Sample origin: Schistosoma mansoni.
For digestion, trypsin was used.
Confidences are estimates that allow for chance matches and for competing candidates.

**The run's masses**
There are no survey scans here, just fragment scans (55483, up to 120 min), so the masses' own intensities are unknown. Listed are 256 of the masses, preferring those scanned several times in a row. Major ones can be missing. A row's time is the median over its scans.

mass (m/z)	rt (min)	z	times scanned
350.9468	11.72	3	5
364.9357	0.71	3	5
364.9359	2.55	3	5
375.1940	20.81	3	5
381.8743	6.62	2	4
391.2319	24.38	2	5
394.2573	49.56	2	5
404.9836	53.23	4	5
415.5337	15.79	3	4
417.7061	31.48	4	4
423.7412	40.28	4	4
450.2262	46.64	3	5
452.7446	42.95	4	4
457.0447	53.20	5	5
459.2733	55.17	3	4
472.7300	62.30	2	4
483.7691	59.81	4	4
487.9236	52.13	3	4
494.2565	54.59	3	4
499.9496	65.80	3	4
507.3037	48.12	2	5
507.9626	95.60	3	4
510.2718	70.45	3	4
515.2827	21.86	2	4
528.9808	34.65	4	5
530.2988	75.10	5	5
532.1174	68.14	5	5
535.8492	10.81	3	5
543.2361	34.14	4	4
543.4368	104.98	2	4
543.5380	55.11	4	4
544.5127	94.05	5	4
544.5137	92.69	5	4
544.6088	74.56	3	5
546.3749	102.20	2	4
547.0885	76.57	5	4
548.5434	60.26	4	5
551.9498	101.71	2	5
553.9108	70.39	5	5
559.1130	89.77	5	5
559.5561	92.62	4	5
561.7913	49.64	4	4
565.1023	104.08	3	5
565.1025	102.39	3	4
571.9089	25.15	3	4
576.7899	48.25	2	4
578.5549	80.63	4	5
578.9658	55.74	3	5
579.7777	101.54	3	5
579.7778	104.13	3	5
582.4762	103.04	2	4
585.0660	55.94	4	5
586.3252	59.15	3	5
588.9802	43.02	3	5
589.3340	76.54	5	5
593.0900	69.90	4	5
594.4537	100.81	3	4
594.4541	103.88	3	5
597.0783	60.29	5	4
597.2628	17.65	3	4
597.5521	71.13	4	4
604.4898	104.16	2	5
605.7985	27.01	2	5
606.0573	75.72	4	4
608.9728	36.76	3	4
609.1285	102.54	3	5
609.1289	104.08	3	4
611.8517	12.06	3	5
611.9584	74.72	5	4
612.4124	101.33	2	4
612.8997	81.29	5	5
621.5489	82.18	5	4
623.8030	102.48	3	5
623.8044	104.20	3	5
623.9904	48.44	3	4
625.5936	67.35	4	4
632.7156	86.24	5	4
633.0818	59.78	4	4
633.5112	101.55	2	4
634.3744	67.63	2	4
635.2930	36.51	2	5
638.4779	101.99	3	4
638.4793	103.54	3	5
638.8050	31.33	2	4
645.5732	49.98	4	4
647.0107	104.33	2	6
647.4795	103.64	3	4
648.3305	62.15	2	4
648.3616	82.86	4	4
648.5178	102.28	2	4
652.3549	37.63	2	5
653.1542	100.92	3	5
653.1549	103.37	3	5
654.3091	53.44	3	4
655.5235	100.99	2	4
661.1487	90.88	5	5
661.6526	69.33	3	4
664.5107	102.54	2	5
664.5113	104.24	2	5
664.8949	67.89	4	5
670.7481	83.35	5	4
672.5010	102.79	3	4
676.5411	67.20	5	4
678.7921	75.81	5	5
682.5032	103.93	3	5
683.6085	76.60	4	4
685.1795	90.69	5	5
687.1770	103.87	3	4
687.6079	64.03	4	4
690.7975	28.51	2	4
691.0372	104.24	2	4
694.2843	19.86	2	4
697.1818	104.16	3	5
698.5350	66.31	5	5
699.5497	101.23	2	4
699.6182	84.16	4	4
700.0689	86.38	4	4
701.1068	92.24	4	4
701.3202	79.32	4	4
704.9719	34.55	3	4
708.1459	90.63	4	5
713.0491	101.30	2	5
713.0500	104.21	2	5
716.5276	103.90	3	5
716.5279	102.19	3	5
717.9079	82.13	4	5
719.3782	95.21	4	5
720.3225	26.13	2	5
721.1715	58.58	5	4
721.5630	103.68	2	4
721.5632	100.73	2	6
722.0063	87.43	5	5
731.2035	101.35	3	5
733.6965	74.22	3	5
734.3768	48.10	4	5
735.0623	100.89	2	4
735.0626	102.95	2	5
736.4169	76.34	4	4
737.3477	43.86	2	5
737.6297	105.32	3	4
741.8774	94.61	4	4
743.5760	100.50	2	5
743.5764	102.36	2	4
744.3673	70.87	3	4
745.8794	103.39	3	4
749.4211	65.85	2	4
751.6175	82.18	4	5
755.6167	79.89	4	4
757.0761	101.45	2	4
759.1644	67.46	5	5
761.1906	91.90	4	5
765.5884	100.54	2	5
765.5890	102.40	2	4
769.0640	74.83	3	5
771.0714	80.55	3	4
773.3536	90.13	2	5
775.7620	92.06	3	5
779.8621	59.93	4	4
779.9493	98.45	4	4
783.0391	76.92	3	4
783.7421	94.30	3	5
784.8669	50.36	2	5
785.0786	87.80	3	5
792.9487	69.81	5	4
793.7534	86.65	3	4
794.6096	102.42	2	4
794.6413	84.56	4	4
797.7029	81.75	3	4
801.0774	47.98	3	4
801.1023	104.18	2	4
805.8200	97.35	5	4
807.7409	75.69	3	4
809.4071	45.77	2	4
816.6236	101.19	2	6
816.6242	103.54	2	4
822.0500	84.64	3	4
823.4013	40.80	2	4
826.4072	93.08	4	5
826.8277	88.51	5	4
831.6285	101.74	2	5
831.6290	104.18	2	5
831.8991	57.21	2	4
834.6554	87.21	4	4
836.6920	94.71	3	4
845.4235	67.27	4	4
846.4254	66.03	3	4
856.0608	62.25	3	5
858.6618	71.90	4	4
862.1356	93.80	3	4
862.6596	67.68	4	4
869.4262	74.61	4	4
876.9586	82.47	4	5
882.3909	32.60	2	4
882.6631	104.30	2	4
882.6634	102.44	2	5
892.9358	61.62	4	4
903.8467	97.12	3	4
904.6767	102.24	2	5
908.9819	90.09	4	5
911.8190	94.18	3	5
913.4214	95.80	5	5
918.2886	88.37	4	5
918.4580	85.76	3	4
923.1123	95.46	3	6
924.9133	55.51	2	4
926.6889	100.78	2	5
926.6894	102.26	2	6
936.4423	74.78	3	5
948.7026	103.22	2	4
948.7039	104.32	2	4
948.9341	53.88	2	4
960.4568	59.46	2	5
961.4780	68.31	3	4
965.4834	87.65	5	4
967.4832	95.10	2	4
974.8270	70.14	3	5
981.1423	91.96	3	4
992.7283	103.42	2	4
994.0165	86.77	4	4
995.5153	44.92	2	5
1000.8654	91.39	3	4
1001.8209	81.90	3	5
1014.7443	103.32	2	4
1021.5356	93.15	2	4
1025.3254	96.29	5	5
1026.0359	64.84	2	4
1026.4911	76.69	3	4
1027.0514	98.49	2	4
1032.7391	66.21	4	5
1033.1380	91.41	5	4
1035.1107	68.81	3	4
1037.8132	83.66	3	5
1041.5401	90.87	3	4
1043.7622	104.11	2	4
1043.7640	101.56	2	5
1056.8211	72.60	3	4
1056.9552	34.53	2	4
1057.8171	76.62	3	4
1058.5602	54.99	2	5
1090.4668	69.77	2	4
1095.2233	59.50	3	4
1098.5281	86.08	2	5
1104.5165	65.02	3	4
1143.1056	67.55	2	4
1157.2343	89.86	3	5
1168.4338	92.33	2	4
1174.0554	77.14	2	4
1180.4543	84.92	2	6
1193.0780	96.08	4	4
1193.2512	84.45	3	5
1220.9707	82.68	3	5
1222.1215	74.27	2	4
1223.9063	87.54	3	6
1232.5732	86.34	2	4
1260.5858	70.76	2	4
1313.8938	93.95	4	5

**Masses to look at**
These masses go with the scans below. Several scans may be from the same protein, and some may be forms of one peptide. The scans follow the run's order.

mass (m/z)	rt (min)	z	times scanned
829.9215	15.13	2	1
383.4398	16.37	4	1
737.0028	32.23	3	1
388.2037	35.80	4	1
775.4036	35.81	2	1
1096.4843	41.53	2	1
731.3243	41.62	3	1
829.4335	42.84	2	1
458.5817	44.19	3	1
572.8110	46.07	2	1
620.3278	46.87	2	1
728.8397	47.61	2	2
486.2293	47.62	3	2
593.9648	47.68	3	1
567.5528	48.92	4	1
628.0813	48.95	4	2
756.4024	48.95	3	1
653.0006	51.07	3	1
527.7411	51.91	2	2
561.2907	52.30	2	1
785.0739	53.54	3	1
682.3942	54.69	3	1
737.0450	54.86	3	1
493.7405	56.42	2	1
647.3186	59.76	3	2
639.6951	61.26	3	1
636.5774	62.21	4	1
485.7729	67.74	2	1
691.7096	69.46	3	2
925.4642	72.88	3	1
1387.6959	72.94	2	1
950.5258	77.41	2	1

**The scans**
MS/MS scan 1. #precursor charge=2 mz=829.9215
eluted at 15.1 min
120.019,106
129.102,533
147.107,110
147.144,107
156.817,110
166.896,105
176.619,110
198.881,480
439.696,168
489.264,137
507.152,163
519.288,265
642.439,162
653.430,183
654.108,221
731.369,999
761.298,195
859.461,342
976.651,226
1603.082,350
What each peak is:
ion	m/z
y4	519.288
y6	731.369
y7	859.461
y1-H2O	129.102
Best candidate: QLDDAEKKPDSERK (60%); or something unlisted (40%)

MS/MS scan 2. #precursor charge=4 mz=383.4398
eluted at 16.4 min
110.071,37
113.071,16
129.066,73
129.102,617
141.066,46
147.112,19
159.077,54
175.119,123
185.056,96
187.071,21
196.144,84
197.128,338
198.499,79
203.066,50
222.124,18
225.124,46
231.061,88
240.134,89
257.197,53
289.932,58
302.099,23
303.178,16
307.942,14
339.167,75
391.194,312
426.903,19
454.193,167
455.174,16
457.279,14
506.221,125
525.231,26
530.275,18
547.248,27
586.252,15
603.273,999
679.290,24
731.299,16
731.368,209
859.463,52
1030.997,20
What each peak is:
ion	m/z
y1	175.119
y3	391.194
y4	506.221
y5	603.273
y6	731.368
y7	859.463
y9++	530.275
y5-NH3	586.252
b2-NH3	225.124
b3-H2O	339.167
b4-H2O	454.193
b4-NH3	455.174
b5-H2O	525.231
DA-CO internal	159.077
DS-H2O internal	185.056
DA internal	187.071
DS internal	203.066
DD internal	231.061
KK internal	257.197
DDA internal	302.099
AEKK internal	457.279
Best candidate: QLDDAEKKPDSER (99%)

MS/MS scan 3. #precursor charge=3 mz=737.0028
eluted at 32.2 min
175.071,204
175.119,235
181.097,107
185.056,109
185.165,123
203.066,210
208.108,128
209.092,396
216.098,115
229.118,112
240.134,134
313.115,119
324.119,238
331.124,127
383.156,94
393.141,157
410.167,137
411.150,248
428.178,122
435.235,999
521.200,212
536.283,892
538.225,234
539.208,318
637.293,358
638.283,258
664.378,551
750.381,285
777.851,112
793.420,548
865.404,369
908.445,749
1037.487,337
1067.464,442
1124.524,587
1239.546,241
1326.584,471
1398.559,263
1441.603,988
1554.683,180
What each peak is:
ion	m/z
y1	175.119
y3	435.235
y4	536.283
y5	664.378
y6	793.420
y7	908.445
y8	1037.487
y9	1124.524
y10	1239.546
y11	1326.584
y12	1441.603
y13	1554.683
y13++	777.851
b4	428.178
b2-H2O	208.108
b2-NH3	209.092
b3-NH3	324.119
b4-H2O	410.167
b4-NH3	411.150
b5-H2O	538.225
b5-NH3	539.208
b6-H2O	637.293
b6-NH3	638.283
b7-H2O	750.381
b8-H2O	865.404
b10-H2O	1067.464
b13-H2O	1398.559
DS-CO internal	175.071
DS-H2O internal	185.056
DS internal	203.066
SQ internal	216.098
ID internal	229.118
DSQ-H2O internal	313.115
DSQ internal	331.124
Best candidate: QPDSQVIDSDSEDEKTPYR (99%)

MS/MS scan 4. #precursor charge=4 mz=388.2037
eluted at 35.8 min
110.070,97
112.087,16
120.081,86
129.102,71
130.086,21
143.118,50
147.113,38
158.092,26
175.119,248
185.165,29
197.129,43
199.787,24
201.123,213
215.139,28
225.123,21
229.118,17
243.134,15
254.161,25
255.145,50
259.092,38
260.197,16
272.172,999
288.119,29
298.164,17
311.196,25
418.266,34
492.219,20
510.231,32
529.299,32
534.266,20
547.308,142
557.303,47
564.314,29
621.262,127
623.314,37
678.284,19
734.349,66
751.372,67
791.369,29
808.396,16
What each peak is:
ion	m/z
y1	175.119
y2	272.172
y5	557.303
b4	510.231
b5	623.314
b6	751.372
y1-NH3	158.092
y2-H2O	254.161
y2-NH3	255.145
b4-H2O	492.219
b6-NH3	734.349
ID-CO internal	201.123
EI-CO internal	215.139
EI-H2O internal	225.123
ID internal	229.118
EI internal	243.134
immonium H	110.070
immonium R-NH3	112.087
Best candidate: HKDEIQLEGIDPR (99%)

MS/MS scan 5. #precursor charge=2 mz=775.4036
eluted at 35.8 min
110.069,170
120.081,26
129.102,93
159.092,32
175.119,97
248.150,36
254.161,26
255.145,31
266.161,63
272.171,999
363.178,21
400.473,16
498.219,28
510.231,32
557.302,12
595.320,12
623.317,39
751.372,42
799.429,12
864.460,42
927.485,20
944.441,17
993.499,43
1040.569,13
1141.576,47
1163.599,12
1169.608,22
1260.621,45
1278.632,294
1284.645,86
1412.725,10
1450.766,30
Same neutral mass as scan 4, in a different charge state and at about the same time. Shared peaks include scan 4's b4, b5, b6, y1, y2 and y5.
What each peak is:
ion	m/z
y1	175.119
y2	272.171
y5	557.302
y7	799.429
y8	927.485
y9	1040.569
y10	1169.608
y11	1284.645
y12	1412.725
b2	266.161
b4	510.231
b5	623.317
b6	751.372
b7	864.460
b8	993.499
b10	1163.599
b11	1278.632
y2-H2O	254.161
y2-NH3	255.145
b2-H2O	248.150
b3-H2O	363.178
b11-H2O	1260.621
a5	595.320
immonium H	110.069
Best candidate: HKDEIQLEGIDPR (99%)

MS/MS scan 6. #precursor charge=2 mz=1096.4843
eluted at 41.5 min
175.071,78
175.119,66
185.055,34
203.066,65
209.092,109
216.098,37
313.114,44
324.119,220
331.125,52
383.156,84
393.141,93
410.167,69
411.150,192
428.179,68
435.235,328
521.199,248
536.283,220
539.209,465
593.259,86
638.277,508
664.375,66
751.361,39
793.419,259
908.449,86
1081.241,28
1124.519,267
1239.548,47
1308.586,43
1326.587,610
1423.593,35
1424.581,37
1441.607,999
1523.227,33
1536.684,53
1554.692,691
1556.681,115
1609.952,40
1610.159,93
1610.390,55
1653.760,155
Relative to scan 3, the neutral mass is about 17.03 Da lighter. Recurring here: that scan's y5, y6, y7, y9, y10, y11, y12 and y13. Shifted by that mass: scan 3's b4 to 411.150.
What each peak is:
ion	m/z
y1	175.119
y3	435.235
y4	536.283
y5	664.375
y6	793.419
y7	908.449
y9	1124.519
y10	1239.548
y11	1326.587
y12	1441.607
y13	1554.692
y14	1653.760
b2	209.092
b3	324.119
b4	411.150
b5	539.209
b6	638.277
b7	751.361
y12-H2O	1423.593
y12-NH3	1424.581
y13-H2O	1536.684
b4-H2O	393.141
b5-H2O	521.199
a4	383.156
DS-CO internal	175.071
DS-H2O internal	185.055
DS internal	203.066
SQ internal	216.098
DSQ-H2O internal	313.114
DSQ internal	331.125
PDSQ internal	428.179
Best candidate: (-17.03)-QPDSQVIDSDSEDEKTPYR (99%)

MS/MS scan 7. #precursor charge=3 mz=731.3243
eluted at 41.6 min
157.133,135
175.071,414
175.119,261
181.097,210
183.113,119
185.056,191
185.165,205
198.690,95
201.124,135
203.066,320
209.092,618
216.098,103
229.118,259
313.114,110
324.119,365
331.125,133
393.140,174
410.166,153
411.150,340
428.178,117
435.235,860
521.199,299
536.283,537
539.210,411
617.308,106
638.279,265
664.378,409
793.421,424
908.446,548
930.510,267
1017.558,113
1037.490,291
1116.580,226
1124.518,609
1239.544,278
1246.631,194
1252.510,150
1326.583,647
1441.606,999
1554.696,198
Same neutral mass as scan 6, in a different charge state and at about the same time. Recurring here: that scan's y5, y6, y7, y9, y10, y11, y12 and y13.
What each peak is:
ion	m/z
y1	175.119
y3	435.235
y4	536.283
y5	664.378
y6	793.421
y7	908.446
y8	1037.490
y9	1124.518
y10	1239.544
y11	1326.583
y12	1441.606
y13	1554.696
b2	209.092
b3	324.119
b4	411.150
b5	539.210
b6	638.279
b4-H2O	393.140
b5-H2O	521.199
a2	181.097
DS-CO internal	175.071
DS-H2O internal	185.056
ID-CO internal	201.124
DS internal	203.066
SQ internal	216.098
ID internal	229.118
DSQ-H2O internal	313.114
DSQ internal	331.125
PDSQ internal	428.178
Best candidate: (-17.03)-QPDSQVIDSDSEDEKTPYR (99%)

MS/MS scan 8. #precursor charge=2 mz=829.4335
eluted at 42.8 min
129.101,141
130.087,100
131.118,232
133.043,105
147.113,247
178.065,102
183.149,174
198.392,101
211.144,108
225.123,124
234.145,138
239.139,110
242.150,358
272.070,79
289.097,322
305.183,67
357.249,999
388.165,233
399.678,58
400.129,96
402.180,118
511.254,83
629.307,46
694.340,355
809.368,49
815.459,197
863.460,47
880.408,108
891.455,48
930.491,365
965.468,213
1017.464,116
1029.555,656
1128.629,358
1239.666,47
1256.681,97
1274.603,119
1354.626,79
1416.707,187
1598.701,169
What each peak is:
ion	m/z
y1	147.113
y3	357.249
y8	815.459
y9	930.491
y10	1029.555
y11	1128.629
y12	1256.681
y13	1416.707
b2	242.150
b3	402.180
b5	629.307
b9	1017.464
y1-H2O	129.101
y1-NH3	130.087
y12-NH3	1239.666
b2-NH3	225.123
IP-CO internal	183.149
IP internal	211.144
QC(+57.02) internal	289.097
C(+57.02)QV internal	388.165
immonium C(cam)	133.043
Best candidate: LQC(+57.02)QVVDSSNGIPIK (99%)

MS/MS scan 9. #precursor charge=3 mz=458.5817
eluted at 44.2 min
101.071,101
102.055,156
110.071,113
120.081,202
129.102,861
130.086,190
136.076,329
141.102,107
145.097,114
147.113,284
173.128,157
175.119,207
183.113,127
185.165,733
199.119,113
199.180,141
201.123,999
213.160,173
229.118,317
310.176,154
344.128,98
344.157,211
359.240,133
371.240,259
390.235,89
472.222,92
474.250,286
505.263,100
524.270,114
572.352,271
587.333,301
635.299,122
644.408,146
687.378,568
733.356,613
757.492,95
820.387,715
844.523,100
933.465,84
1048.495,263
What each peak is:
ion	m/z
y1	147.113
y3	390.235
y4	505.263
y6	733.356
y7	820.387
y8	933.465
y9	1048.495
b2	213.160
y1-H2O	129.102
y1-NH3	130.086
a2	185.165
PMD internal	344.128
PMDK internal	472.222
Best candidate: VIIDISPMDKDK (99%)

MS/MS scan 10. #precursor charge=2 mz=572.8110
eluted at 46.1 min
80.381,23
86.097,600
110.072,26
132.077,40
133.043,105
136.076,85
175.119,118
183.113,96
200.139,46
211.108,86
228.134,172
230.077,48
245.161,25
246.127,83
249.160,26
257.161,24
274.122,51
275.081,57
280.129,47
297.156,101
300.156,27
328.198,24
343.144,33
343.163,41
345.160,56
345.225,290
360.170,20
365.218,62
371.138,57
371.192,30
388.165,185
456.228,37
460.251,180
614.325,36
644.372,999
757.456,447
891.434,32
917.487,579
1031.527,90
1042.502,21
What each peak is:
ion	m/z
y1	175.119
y3	345.225
y4	460.251
y6	644.372
y7	757.456
y8	917.487
y9	1031.527
b2	228.134
b3	388.165
y2-NH3	257.161
y3-NH3	328.198
b2-NH3	211.108
b3-NH3	371.138
a2	200.139
a3	360.170
C(+57.02)L-CO internal	246.127
C(+57.02)L internal	274.122
NC(+57.02) internal	275.081
ALD internal	300.156
C(+57.02)LA internal	345.160
ALDA internal	371.192
immonium L/I	86.097
immonium C(cam)	133.043
Best candidate: LNC(+57.02)LALDAVR (99%)

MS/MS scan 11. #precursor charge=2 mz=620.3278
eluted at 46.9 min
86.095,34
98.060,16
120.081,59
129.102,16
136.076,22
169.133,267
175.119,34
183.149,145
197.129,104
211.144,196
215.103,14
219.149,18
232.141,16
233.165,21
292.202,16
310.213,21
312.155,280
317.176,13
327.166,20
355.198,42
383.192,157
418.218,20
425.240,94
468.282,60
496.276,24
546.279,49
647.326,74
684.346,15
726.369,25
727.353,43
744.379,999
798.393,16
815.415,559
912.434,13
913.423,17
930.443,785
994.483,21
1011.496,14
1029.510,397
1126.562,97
What each peak is:
ion	m/z
y1	175.119
y2	232.141
y3	418.218
y5	546.279
y6	647.326
y7	744.379
y8	815.415
y9	930.443
y10	1029.510
y11	1126.562
b2	211.144
b3	310.213
b4	425.240
b5	496.276
y7-H2O	726.369
y7-NH3	727.353
y8-NH3	798.393
y9-H2O	912.434
y9-NH3	913.423
y10-H2O	1011.496
b3-H2O	292.202
a2	183.149
a5	468.282
PV-CO internal	169.133
PV internal	197.129
VD internal	215.103
PVD internal	312.155
APTG internal	327.166
PVDA internal	383.192
immonium L/I	86.095
Best candidate: LPVDAPTGAWGR (99%)

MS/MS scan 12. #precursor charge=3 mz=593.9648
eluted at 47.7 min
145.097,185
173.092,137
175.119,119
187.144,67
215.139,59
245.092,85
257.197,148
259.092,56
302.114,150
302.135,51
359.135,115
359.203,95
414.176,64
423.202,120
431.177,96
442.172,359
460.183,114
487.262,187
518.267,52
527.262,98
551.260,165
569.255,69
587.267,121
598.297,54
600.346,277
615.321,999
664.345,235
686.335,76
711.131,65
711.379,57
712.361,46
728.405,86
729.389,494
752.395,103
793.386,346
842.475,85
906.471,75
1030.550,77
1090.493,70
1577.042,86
What each peak is:
ion	m/z
y1	175.119
y3	423.202
y4	551.260
y5	664.345
y6	793.386
y7	906.471
b2	173.092
b3	302.135
b4	431.177
b6	587.267
b7	686.335
y3-CH4SO	359.203
y4-CH4SO	487.262
y5-CH4SO	600.346
y6-CH4SO	729.389
y7-CH4SO	842.475
y9-CH4SO	1030.550
b6-H2O	569.255
a2	145.097
Best candidate: TAEEVGVSTIELQTM(+15.99)R (99%)

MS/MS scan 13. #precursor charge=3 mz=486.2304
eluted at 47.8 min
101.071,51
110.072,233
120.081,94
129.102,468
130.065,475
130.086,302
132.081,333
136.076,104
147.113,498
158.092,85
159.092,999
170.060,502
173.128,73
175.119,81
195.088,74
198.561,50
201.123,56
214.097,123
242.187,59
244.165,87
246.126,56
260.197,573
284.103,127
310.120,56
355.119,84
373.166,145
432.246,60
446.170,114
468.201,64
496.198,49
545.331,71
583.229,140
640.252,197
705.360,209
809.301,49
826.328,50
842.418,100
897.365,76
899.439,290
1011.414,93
What each peak is:
ion	m/z
y1	147.113
y2	260.197
y4	432.246
y5	545.331
y6	705.360
y7	842.418
y8	899.439
y1-H2O	129.102
y1-NH3	130.086
y2-H2O	242.187
b2-NH3	284.103
GH internal	195.088
GHC(+57.02) internal	355.119
C(+57.02)IGD internal	446.170
GHC(+57.02)I internal	468.201
immonium H	110.072
immonium W	159.092
Best candidate: WNAWGHC(+57.02)IGDIK (99%)

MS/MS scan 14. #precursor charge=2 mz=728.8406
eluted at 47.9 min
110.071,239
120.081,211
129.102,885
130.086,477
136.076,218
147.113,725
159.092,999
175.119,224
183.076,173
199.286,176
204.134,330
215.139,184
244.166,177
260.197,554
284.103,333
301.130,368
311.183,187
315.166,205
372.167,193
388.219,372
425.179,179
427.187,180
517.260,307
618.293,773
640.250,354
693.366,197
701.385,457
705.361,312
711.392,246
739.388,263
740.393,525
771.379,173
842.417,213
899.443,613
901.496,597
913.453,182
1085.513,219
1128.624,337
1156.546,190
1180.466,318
The same neutral mass as scan 13, at another charge and at about the same time. The peaks in common include scan 13's y1, y2, y6, y7 and y8.
What each peak is:
ion	m/z
y1	147.113
y2	260.197
y6	705.361
y7	842.417
y8	899.443
y9	1085.513
b2	301.130
b3	372.167
y1-H2O	129.102
y1-NH3	130.086
b2-NH3	284.103
b10-NH3	1180.466
immonium H	110.071
immonium W	159.092
Best candidate: WNAWGHC(+57.02)IGDIK (99%)
Likely also present: EAGAGGLSIAIEGPSK/2 at m/z 728.89, with y4 388.219, y5 517.260, y7 701.385, y9 901.496, y12 1128.624

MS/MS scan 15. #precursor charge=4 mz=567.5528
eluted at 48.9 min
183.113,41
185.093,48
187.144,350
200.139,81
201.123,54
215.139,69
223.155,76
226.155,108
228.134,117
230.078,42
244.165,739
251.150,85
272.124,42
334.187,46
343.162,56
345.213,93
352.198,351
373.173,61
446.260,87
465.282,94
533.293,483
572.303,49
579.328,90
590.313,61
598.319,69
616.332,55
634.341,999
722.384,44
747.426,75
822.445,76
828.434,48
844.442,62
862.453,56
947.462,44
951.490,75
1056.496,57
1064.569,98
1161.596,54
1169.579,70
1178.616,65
What each peak is:
ion	m/z
y2	244.165
y3	345.213
y4	446.260
y5	533.293
y6	634.341
y7	747.426
y8	862.453
b2	215.139
b3	352.198
b4	465.282
b5	579.328
b7	822.445
b8	951.490
b9	1064.569
b10	1178.616
y2-H2O	226.155
y6-H2O	616.332
y8-H2O	844.442
b3-H2O	334.187
b10-NH3	1161.596
a2	187.144
IN-CO internal	200.139
IH-CO internal	223.155
IN internal	228.134
ND internal	230.078
IH internal	251.150
LND internal	343.162
KDE internal	373.173
Best candidate: TIHINKDELNLNDLTSTTPK (99%)

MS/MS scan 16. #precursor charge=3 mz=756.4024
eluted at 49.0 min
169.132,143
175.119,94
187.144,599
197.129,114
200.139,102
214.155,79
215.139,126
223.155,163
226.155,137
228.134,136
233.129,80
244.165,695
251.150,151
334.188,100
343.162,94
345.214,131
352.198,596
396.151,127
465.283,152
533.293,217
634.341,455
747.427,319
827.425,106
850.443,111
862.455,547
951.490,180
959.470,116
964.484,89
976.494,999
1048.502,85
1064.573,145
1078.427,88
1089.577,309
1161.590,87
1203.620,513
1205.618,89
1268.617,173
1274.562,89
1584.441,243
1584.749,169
Same neutral mass as scan 15, in a different charge state and at about the same time. Recurring here: that scan's b8, b9, y2, y3, y5, y6, y7 and y8.
What each peak is:
ion	m/z
y2	244.165
y3	345.214
y5	533.293
y6	634.341
y7	747.427
y8	862.455
y9	976.494
y10	1089.577
y11	1203.620
b2	215.139
b3	352.198
b4	465.283
b8	951.490
b9	1064.573
y2-H2O	226.155
y9-NH3	959.470
b2-H2O	197.129
b3-H2O	334.188
b10-NH3	1161.590
a2	187.144
IN-CO internal	200.139
IH-CO internal	223.155
IN internal	228.134
IH internal	251.150
LND internal	343.162
Best candidate: TIHINKDELNLNDLTSTTPK (99%)

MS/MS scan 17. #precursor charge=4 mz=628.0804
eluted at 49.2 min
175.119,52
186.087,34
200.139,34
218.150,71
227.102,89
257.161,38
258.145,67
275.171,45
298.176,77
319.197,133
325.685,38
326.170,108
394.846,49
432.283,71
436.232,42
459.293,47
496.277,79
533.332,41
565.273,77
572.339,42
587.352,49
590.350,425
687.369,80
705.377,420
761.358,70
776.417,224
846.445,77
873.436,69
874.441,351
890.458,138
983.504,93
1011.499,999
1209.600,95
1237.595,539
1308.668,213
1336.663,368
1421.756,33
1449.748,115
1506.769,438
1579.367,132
What each peak is:
ion	m/z
y2	218.150
y3	319.197
y4	432.283
y5	533.332
y6	590.350
y7	705.377
y8	776.417
y9	890.458
b6	761.358
b7	874.441
b8	1011.499
b10	1237.595
b11	1336.663
b12	1449.748
b13	1506.769
y2-H2O	200.139
y6-H2O	572.339
y7-H2O	687.369
y9-NH3	873.436
a7	846.445
a8	983.504
a10	1209.600
a11	1308.668
a12	1421.756
NA internal	186.087
EP internal	227.102
PEV internal	326.170
PEVIG internal	496.277
Best candidate: RYEPSQLHPEVIGLNADGTLTAK (99%)

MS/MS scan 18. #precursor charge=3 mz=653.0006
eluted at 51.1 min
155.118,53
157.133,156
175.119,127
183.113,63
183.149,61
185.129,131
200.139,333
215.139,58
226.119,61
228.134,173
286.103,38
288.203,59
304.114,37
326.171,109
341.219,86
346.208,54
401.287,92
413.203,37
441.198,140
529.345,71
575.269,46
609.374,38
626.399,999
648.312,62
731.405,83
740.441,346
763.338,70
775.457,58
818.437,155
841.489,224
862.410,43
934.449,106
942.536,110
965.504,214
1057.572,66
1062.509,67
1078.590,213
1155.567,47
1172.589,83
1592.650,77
What each peak is:
ion	m/z
y1	175.119
y2	288.203
y3	401.287
y4	529.345
y5	626.399
y6	740.441
y7	841.489
y8	942.536
y9	1057.572
y10	1172.589
b2	185.129
b6	575.269
y5-NH3	609.374
y10-NH3	1155.567
a2	157.133
PQ internal	226.119
STD-H2O internal	286.103
STD internal	304.114
PLD internal	326.171
DSPL internal	413.203
PLDD internal	441.198
Best candidate: LASTDSPLDDTTNPQLIR (99%)
Likely also present: NILFSGTNIAAGK/2 at m/z 653.36, with b2 228.134, b3 341.219, y4 346.208, y8 731.405, y9 818.437, y10 965.504, y11 1078.590

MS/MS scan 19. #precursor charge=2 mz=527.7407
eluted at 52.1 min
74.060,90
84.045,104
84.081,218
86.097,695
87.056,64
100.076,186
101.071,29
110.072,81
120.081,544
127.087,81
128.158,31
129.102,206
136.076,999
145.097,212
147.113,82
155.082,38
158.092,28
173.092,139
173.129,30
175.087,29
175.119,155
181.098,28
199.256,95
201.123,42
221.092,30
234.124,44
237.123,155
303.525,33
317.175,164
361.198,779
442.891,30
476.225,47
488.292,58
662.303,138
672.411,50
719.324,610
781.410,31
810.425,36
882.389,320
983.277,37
What each peak is:
ion	m/z
y1	175.119
y2	361.198
y3	476.225
y4	662.303
y5	719.324
y6	882.389
b2	173.092
y1-NH3	158.092
b2-H2O	155.082
a2	145.097
YG internal	221.092
immonium T	74.060
immonium Y	136.076
Best candidate: ATYGWDWR (99%)

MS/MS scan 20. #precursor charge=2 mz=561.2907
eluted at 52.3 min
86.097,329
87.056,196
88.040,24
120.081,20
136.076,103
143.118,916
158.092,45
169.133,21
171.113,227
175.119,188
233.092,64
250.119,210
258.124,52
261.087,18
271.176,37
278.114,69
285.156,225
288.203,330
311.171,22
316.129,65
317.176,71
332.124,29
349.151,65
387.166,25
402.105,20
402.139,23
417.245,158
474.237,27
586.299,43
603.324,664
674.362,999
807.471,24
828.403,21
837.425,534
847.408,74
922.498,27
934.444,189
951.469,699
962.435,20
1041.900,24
What each peak is:
ion	m/z
y1	175.119
y2	288.203
y3	417.245
y4	603.324
y5	674.362
y6	837.425
y7	951.469
b2	171.113
b3	285.156
y1-NH3	158.092
y2-NH3	271.176
y4-NH3	586.299
y7-NH3	934.444
a2	143.118
NY-CO internal	250.119
AW internal	258.124
NY internal	278.114
WE internal	316.129
NYA internal	349.151
AWE internal	387.166
immonium L/I	86.097
immonium N	87.056
immonium Y	136.076
Best candidate: GINYAWELR (99%)

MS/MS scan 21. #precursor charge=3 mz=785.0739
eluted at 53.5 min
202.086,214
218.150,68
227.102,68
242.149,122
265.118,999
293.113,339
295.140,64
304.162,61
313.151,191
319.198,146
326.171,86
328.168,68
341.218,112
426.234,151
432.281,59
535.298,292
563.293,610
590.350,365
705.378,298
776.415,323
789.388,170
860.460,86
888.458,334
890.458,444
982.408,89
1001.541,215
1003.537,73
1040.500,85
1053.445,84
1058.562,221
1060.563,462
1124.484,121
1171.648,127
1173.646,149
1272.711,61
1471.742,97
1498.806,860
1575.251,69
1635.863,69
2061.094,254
Against scan 17, the neutral mass is about 156.09 Da lighter. Shared peaks include that scan's y2, y3, y4, y6, y7, y8 and y9.
What each peak is:
ion	m/z
y2	218.150
y3	319.198
y4	432.281
y6	590.350
y7	705.378
y8	776.415
y9	890.458
y10	1003.537
y11	1060.563
y12	1173.646
y13	1272.711
y15	1498.806
y16	1635.863
y20	2061.094
b2	293.113
a2	265.118
EP internal	227.102
QL internal	242.149
PSQ-H2O internal	295.140
PSQ internal	313.151
PEV internal	326.171
PSQL internal	426.234
PSQLH internal	563.293
Best candidate: YEPSQLHPEVIGLNADGTLTAK (99%)

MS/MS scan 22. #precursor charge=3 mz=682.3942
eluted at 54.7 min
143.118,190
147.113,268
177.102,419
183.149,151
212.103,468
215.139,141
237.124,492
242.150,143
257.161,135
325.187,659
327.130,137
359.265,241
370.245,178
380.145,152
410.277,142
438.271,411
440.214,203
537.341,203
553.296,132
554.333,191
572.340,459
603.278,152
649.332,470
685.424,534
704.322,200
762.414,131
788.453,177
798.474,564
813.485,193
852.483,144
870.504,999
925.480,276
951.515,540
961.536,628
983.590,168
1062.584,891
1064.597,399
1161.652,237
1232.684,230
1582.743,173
What each peak is:
ion	m/z
y1	147.113
y3	359.265
y7	798.474
y8	961.536
y9	1062.584
y11	1232.684
b2	257.161
b3	370.245
b5	572.340
b6	685.424
b7	813.485
b8	870.504
b9	983.590
b5-H2O	554.333
PN internal	212.103
IT internal	215.139
QI internal	242.150
PNI internal	325.187
DPN internal	327.130
TYD internal	380.145
PNII internal	438.271
DPNI internal	440.214
PNIIV internal	537.341
Best candidate: KQITTIQGITYDPNIIVK (99%)

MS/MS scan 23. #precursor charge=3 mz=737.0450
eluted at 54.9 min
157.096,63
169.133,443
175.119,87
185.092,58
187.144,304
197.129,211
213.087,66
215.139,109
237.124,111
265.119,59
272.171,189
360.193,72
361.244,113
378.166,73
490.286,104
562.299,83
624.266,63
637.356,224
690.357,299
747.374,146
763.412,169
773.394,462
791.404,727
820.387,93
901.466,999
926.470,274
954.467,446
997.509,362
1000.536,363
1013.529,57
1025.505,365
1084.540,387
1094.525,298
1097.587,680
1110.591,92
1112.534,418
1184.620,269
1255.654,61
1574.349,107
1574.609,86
What each peak is:
ion	m/z
y3	361.244
y4	490.286
y5	637.356
y7	901.466
y8	1000.536
y9	1097.587
y10	1184.620
y11	1255.654
b4	562.299
b5	690.357
b6	791.404
b7	954.467
b8	1025.505
b9	1112.534
b6-H2O	773.394
b9-H2O	1094.525
a6	763.412
a7	926.470
a8	997.509
a9	1084.540
SP-CO internal	157.096
PV-CO internal	169.133
SP internal	185.092
TI-CO internal	187.144
PV internal	197.129
TI internal	215.139
TY-CO internal	237.124
TY internal	265.119
PVY internal	360.193
TFE internal	378.166
Best candidate: IREYQTYASPVYTFETIK (99%)

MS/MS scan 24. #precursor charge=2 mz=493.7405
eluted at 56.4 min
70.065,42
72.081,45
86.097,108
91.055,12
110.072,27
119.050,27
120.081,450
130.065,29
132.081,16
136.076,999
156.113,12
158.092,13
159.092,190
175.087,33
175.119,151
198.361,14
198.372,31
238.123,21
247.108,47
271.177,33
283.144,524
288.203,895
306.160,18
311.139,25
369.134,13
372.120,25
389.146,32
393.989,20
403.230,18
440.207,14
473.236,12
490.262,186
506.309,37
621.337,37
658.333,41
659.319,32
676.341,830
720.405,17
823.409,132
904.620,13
What each peak is:
ion	m/z
y1	175.119
y2	288.203
y3	403.230
y4	490.262
y5	676.341
y6	823.409
b2	311.139
y1-NH3	158.092
y2-NH3	271.177
y4-NH3	473.236
y5-H2O	658.333
y5-NH3	659.319
a2	283.144
WSD internal	389.146
immonium L/I	86.097
immonium F	120.081
immonium Y	136.076
immonium W	159.092
Best candidate: YFWSDIR (99%)

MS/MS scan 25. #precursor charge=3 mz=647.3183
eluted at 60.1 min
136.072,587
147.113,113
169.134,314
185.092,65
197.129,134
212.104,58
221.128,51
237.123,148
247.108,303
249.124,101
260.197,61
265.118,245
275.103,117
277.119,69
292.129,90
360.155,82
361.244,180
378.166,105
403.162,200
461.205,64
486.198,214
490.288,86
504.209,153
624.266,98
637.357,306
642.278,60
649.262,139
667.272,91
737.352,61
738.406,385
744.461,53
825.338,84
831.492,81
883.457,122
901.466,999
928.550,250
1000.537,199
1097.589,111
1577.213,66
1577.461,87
Compared with scan 23, the neutral mass is about 269.18 Da lighter. Shared peaks include that scan's y3, y4, y5, y7, y8 and y9.
What each peak is:
ion	m/z
y1	147.113
y2	260.197
y3	361.244
y4	490.288
y5	637.357
y6	738.406
y7	901.466
y8	1000.537
y9	1097.589
y7-H2O	883.457
b2-H2O	275.103
b3-H2O	403.162
b4-H2O	504.209
b5-H2O	667.272
b7-H2O	825.338
a2	265.118
PV-CO internal	169.134
SP internal	185.092
PV internal	197.129
TF-CO internal	221.128
TF internal	249.124
FE internal	277.119
YQ internal	292.129
TFE-H2O internal	360.155
TFE internal	378.166
PVYTFE internal	737.352
Best candidate: EYQTYASPVYTFETIK (99%)

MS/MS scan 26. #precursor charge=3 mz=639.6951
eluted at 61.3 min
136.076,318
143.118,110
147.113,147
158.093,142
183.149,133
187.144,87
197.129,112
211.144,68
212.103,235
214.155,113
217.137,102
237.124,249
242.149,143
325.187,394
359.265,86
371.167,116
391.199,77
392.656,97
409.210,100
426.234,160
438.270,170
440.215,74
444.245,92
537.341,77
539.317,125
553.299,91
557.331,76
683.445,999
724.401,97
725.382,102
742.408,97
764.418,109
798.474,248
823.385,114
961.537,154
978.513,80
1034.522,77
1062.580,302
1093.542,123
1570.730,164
Relative to scan 22, this peptide measures about 128.10 Da lighter. Shared peaks include that scan's y1, y3, y7, y8 and y9. Moved by the same mass: that scan's b3 to 242.149 (b2 here), b5 to 444.245 (b4 here), b6 to 557.331 (b5 here), b8 to 742.408 (b7 here).
What each peak is:
ion	m/z
y1	147.113
y3	359.265
y6	683.445
y7	798.474
y8	961.537
y9	1062.580
b2	242.149
b4	444.245
b5	557.331
b7	742.408
b3-H2O	325.187
b4-H2O	426.234
b5-H2O	539.317
b7-H2O	724.401
b7-NH3	725.382
a2	214.155
PN internal	212.103
PNII internal	438.270
DPNI internal	440.215
PNIIV internal	537.341
immonium Y	136.076
Best candidate: QITTIQGITYDPNIIVK (99%)

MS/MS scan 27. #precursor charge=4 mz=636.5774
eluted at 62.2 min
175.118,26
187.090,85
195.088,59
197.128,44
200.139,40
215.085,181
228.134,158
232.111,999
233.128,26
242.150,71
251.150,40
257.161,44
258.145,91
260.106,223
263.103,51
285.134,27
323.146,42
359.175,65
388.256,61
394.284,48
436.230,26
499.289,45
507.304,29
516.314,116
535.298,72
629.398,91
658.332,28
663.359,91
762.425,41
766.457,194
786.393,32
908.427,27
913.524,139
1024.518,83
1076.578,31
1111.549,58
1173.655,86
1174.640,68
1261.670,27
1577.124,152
What each peak is:
ion	m/z
y3	388.256
y4	516.314
y5	629.398
y6	766.457
y7	913.524
b2	260.106
b3	359.175
y2-H2O	257.161
y2-NH3	258.145
y4-NH3	499.289
a2	232.111
GH internal	195.088
VQ-CO internal	200.139
VQ internal	228.134
QI internal	242.150
HI internal	251.150
FD internal	263.103
FH internal	285.134
GHQ internal	323.146
QIGH internal	436.230
PYFHI internal	658.332
PYFHIQ internal	786.393
Best candidate: C(+57.02)VVQIGHQVFDSPYFHIQLQK (90%)

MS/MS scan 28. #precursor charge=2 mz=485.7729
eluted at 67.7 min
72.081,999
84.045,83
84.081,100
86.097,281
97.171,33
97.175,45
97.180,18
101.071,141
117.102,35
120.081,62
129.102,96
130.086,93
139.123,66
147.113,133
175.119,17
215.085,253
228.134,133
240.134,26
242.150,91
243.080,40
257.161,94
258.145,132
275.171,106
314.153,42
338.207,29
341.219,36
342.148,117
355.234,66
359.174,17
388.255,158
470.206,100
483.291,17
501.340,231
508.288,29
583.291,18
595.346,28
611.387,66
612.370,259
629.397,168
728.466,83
What each peak is:
ion	m/z
y1	147.113
y2	275.171
y3	388.255
y4	501.340
y5	629.397
y6	728.466
b2	243.080
b3	342.148
b4	470.206
b5	583.291
y1-H2O	129.102
y1-NH3	130.086
y2-H2O	257.161
y2-NH3	258.145
y5-NH3	612.370
a2	215.085
a3	314.153
VQ internal	228.134
QL internal	242.150
VQL internal	341.219
QLL internal	355.234
QLLQ internal	483.291
immonium V	72.081
immonium Q-NH3	84.045
immonium K-NH3	84.081
immonium L/I	86.097
immonium Q	101.071
Best candidate: C(+39.99)VVQLLQK (75%); or something unlisted (25%)

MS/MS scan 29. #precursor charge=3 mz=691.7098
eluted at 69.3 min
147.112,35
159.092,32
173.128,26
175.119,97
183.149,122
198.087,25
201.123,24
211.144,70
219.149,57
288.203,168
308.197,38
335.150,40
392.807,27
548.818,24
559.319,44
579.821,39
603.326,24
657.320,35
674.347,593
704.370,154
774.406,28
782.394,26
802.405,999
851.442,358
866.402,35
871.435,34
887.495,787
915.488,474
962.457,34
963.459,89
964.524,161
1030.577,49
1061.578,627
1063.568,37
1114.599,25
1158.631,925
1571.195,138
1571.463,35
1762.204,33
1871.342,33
What each peak is:
ion	m/z
y1	175.119
y2	288.203
y4	603.326
y5	704.370
y6	851.442
y7	964.524
y8	1061.578
y9	1158.631
y9++	579.821
b5	559.319
b6	674.347
b7	802.405
b8	915.488
b6-NH3	657.320
a7	774.406
a8	887.495
IP-CO internal	183.149
IP internal	211.144
IPP internal	308.197
immonium W	159.092
Best candidate: RLTSTDQIPPLFTWELR (99%)

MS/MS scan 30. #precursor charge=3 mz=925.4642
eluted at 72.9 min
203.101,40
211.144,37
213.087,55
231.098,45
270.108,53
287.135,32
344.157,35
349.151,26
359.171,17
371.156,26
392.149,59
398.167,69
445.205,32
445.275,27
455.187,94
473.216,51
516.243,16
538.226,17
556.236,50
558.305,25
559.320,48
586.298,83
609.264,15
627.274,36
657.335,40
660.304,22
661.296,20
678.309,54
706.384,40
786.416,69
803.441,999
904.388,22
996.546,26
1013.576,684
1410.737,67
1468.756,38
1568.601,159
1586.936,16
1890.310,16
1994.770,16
What each peak is:
ion	m/z
y4	445.275
y5	559.320
y6	706.384
y7	803.441
y9	1013.576
y13	1410.737
b2	231.098
b6	678.309
y7-NH3	786.416
y9-NH3	996.546
b2-H2O	213.087
b6-H2O	660.304
b8-NH3	904.388
a2	203.101
PI internal	211.144
GPD internal	270.108
SFN internal	349.151
PFN internal	359.171
TGPD internal	371.156
PDGQ internal	398.167
PFNN internal	473.216
PFNNL internal	586.298
PFNNLA internal	657.335
Best candidate: TESFNVGWTIATGPDGQPIPFNNLAK (90%)

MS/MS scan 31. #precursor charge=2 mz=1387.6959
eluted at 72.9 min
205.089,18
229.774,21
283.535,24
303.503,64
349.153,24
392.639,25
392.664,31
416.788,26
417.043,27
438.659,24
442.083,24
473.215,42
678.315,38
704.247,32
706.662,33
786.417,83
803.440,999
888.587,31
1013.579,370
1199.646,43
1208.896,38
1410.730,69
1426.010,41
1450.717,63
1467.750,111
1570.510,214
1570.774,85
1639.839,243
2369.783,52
Same neutral mass as scan 30, at another charge and at about the same time. Recurring here: scan 30's b6, y7, y9 and y13.
What each peak is:
ion	m/z
y7	803.440
y9	1013.579
y13	1410.730
y14	1467.750
y16	1639.839
b6	678.315
y7-NH3	786.417
y14-NH3	1450.717
PFNN internal	473.215
Best candidate: TESFNVGWTIATGPDGQPIPFNNLAK (60%); or something unlisted (40%)

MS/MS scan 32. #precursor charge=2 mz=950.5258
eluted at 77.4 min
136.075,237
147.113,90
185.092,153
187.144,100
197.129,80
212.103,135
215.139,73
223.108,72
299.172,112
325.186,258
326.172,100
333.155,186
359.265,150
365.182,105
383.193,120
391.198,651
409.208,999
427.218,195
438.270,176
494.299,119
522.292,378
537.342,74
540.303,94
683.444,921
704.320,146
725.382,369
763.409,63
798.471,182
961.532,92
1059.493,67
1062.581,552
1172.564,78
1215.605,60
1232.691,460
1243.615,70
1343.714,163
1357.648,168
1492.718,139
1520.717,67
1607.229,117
Against scan 26, this peptide measures about 17.03 Da lighter. Recurring here: scan 26's y1, y3, y6, y7, y8 and y9. Shifted by that mass: scan 26's b4 to 427.218, b5 to 540.303, b7 to 725.382.
What each peak is:
ion	m/z
y1	147.113
y3	359.265
y6	683.444
y7	798.471
y8	961.532
y9	1062.581
y11	1232.691
b3	326.172
b4	427.218
b5	540.303
b7	725.382
y12-NH3	1343.714
b4-H2O	409.208
b5-H2O	522.292
a2	197.129
IT-CO internal	187.144
PN internal	212.103
IT internal	215.139
IQG internal	299.172
PNI internal	325.186
PNII internal	438.270
PNIIV internal	537.342
immonium Y	136.075
Best candidate: (-17.03)-QITTIQGITYDPNIIVK (99%)

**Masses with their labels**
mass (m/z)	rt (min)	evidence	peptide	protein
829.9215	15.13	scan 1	QLDDAEKKPDSERK (uncertain)	Basement membrane-specific heparan sulfate proteoglycan core protein (A0A5K4F322), if the peptide is right
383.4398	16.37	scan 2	QLDDAEKKPDSER	Basement membrane-specific heparan sulfate proteoglycan core protein (A0A5K4F322)
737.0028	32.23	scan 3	QPDSQVIDSDSEDEKTPYR	Basement membrane-specific heparan sulfate proteoglycan core protein (A0A5K4F322)
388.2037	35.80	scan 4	HKDEIQLEGIDPR	Basement membrane-specific heparan sulfate proteoglycan core protein (A0A5K4F322)
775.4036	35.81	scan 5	HKDEIQLEGIDPR	Basement membrane-specific heparan sulfate proteoglycan core protein (A0A5K4F322)
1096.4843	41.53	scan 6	(-17.03)-QPDSQVIDSDSEDEKTPYR	Basement membrane-specific heparan sulfate proteoglycan core protein (A0A5K4F322)
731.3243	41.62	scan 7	(-17.03)-QPDSQVIDSDSEDEKTPYR	Basement membrane-specific heparan sulfate proteoglycan core protein (A0A5K4F322)
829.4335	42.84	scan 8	LQC(+57.02)QVVDSSNGIPIK	Basement membrane-specific heparan sulfate proteoglycan core protein (A0A5K4F322)
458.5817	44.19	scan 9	VIIDISPMDKDK	Basement membrane-specific heparan sulfate proteoglycan core protein (A0A5K4F322)
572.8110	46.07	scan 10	LNC(+57.02)LALDAVR	Basement membrane-specific heparan sulfate proteoglycan core protein (A0A5K4F322)
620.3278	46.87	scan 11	LPVDAPTGAWGR	Basement membrane-specific heparan sulfate proteoglycan core protein (A0A5K4F322)
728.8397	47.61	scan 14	WNAWGHC(+57.02)IGDIK	Basement membrane-specific heparan sulfate proteoglycan core protein (A0A5K4F322)
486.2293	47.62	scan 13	WNAWGHC(+57.02)IGDIK	Basement membrane-specific heparan sulfate proteoglycan core protein (A0A5K4F322)
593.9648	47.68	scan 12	TAEEVGVSTIELQTM(+15.99)R	Basement membrane-specific heparan sulfate proteoglycan core protein (A0A5K4F322)
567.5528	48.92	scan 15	TIHINKDELNLNDLTSTTPK	Basement membrane-specific heparan sulfate proteoglycan core protein (A0A5K4F322)
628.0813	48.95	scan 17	RYEPSQLHPEVIGLNADGTLTAK	Basement membrane-specific heparan sulfate proteoglycan core protein (A0A5K4F322)
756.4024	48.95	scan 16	TIHINKDELNLNDLTSTTPK	Basement membrane-specific heparan sulfate proteoglycan core protein (A0A5K4F322)
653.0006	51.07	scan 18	LASTDSPLDDTTNPQLIR	Basement membrane-specific heparan sulfate proteoglycan core protein (A0A5K4F322)
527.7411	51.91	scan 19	ATYGWDWR	Basement membrane-specific heparan sulfate proteoglycan core protein (A0A5K4F322)
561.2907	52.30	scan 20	GINYAWELR	Basement membrane-specific heparan sulfate proteoglycan core protein (A0A5K4F322)
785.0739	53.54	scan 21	YEPSQLHPEVIGLNADGTLTAK	Basement membrane-specific heparan sulfate proteoglycan core protein (A0A5K4F322)
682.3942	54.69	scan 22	KQITTIQGITYDPNIIVK	Basement membrane-specific heparan sulfate proteoglycan core protein (A0A5K4F322)
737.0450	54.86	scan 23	IREYQTYASPVYTFETIK	Basement membrane-specific heparan sulfate proteoglycan core protein (A0A5K4F322)
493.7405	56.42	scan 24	YFWSDIR	Basement membrane-specific heparan sulfate proteoglycan core protein (A0A5K4F322)
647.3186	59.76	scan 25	EYQTYASPVYTFETIK	Basement membrane-specific heparan sulfate proteoglycan core protein (A0A5K4F322)
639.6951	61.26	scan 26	QITTIQGITYDPNIIVK	Basement membrane-specific heparan sulfate proteoglycan core protein (A0A5K4F322)
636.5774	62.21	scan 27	C(+57.02)VVQIGHQVFDSPYFHIQLQK	Basement membrane-specific heparan sulfate proteoglycan core protein (A0A5K4F322)
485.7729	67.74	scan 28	C(+39.99)VVQLLQK (uncertain)	Basement membrane-specific heparan sulfate proteoglycan core protein (A0A5K4F322), if the peptide is right
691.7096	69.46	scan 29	RLTSTDQIPPLFTWELR	Basement membrane-specific heparan sulfate proteoglycan core protein (A0A5K4F322)
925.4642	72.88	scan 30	TESFNVGWTIATGPDGQPIPFNNLAK	Basement membrane-specific heparan sulfate proteoglycan core protein (A0A5K4F322)
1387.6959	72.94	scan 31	TESFNVGWTIATGPDGQPIPFNNLAK (uncertain)	Basement membrane-specific heparan sulfate proteoglycan core protein (A0A5K4F322), if the peptide is right
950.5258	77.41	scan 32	(-17.03)-QITTIQGITYDPNIIVK	Basement membrane-specific heparan sulfate proteoglycan core protein (A0A5K4F322)

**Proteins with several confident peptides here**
- Scans 2, 3, 4, 5, 6, 7, 8, 9, 10, 11, 12, 13, 14, 15, 16, 17, 18, 19, 20, 21, 22, 23, 24, 25, 26, 27, 29, 30 and 32: 23 peptides of Basement membrane-specific heparan sulfate proteoglycan core protein (A0A5K4F322). These scans cover residues 5239-5276, 5311-5319, 5376-5406, 5408-5430, 5437-5497, 5540-5558, 5593-5602, 5605-5621, 5650-5698, 5804-5815, 5880-5887, 5977-5988 and 6009-6026 of its 6807 residues. Scans 1, 28 and 31 may belong here too.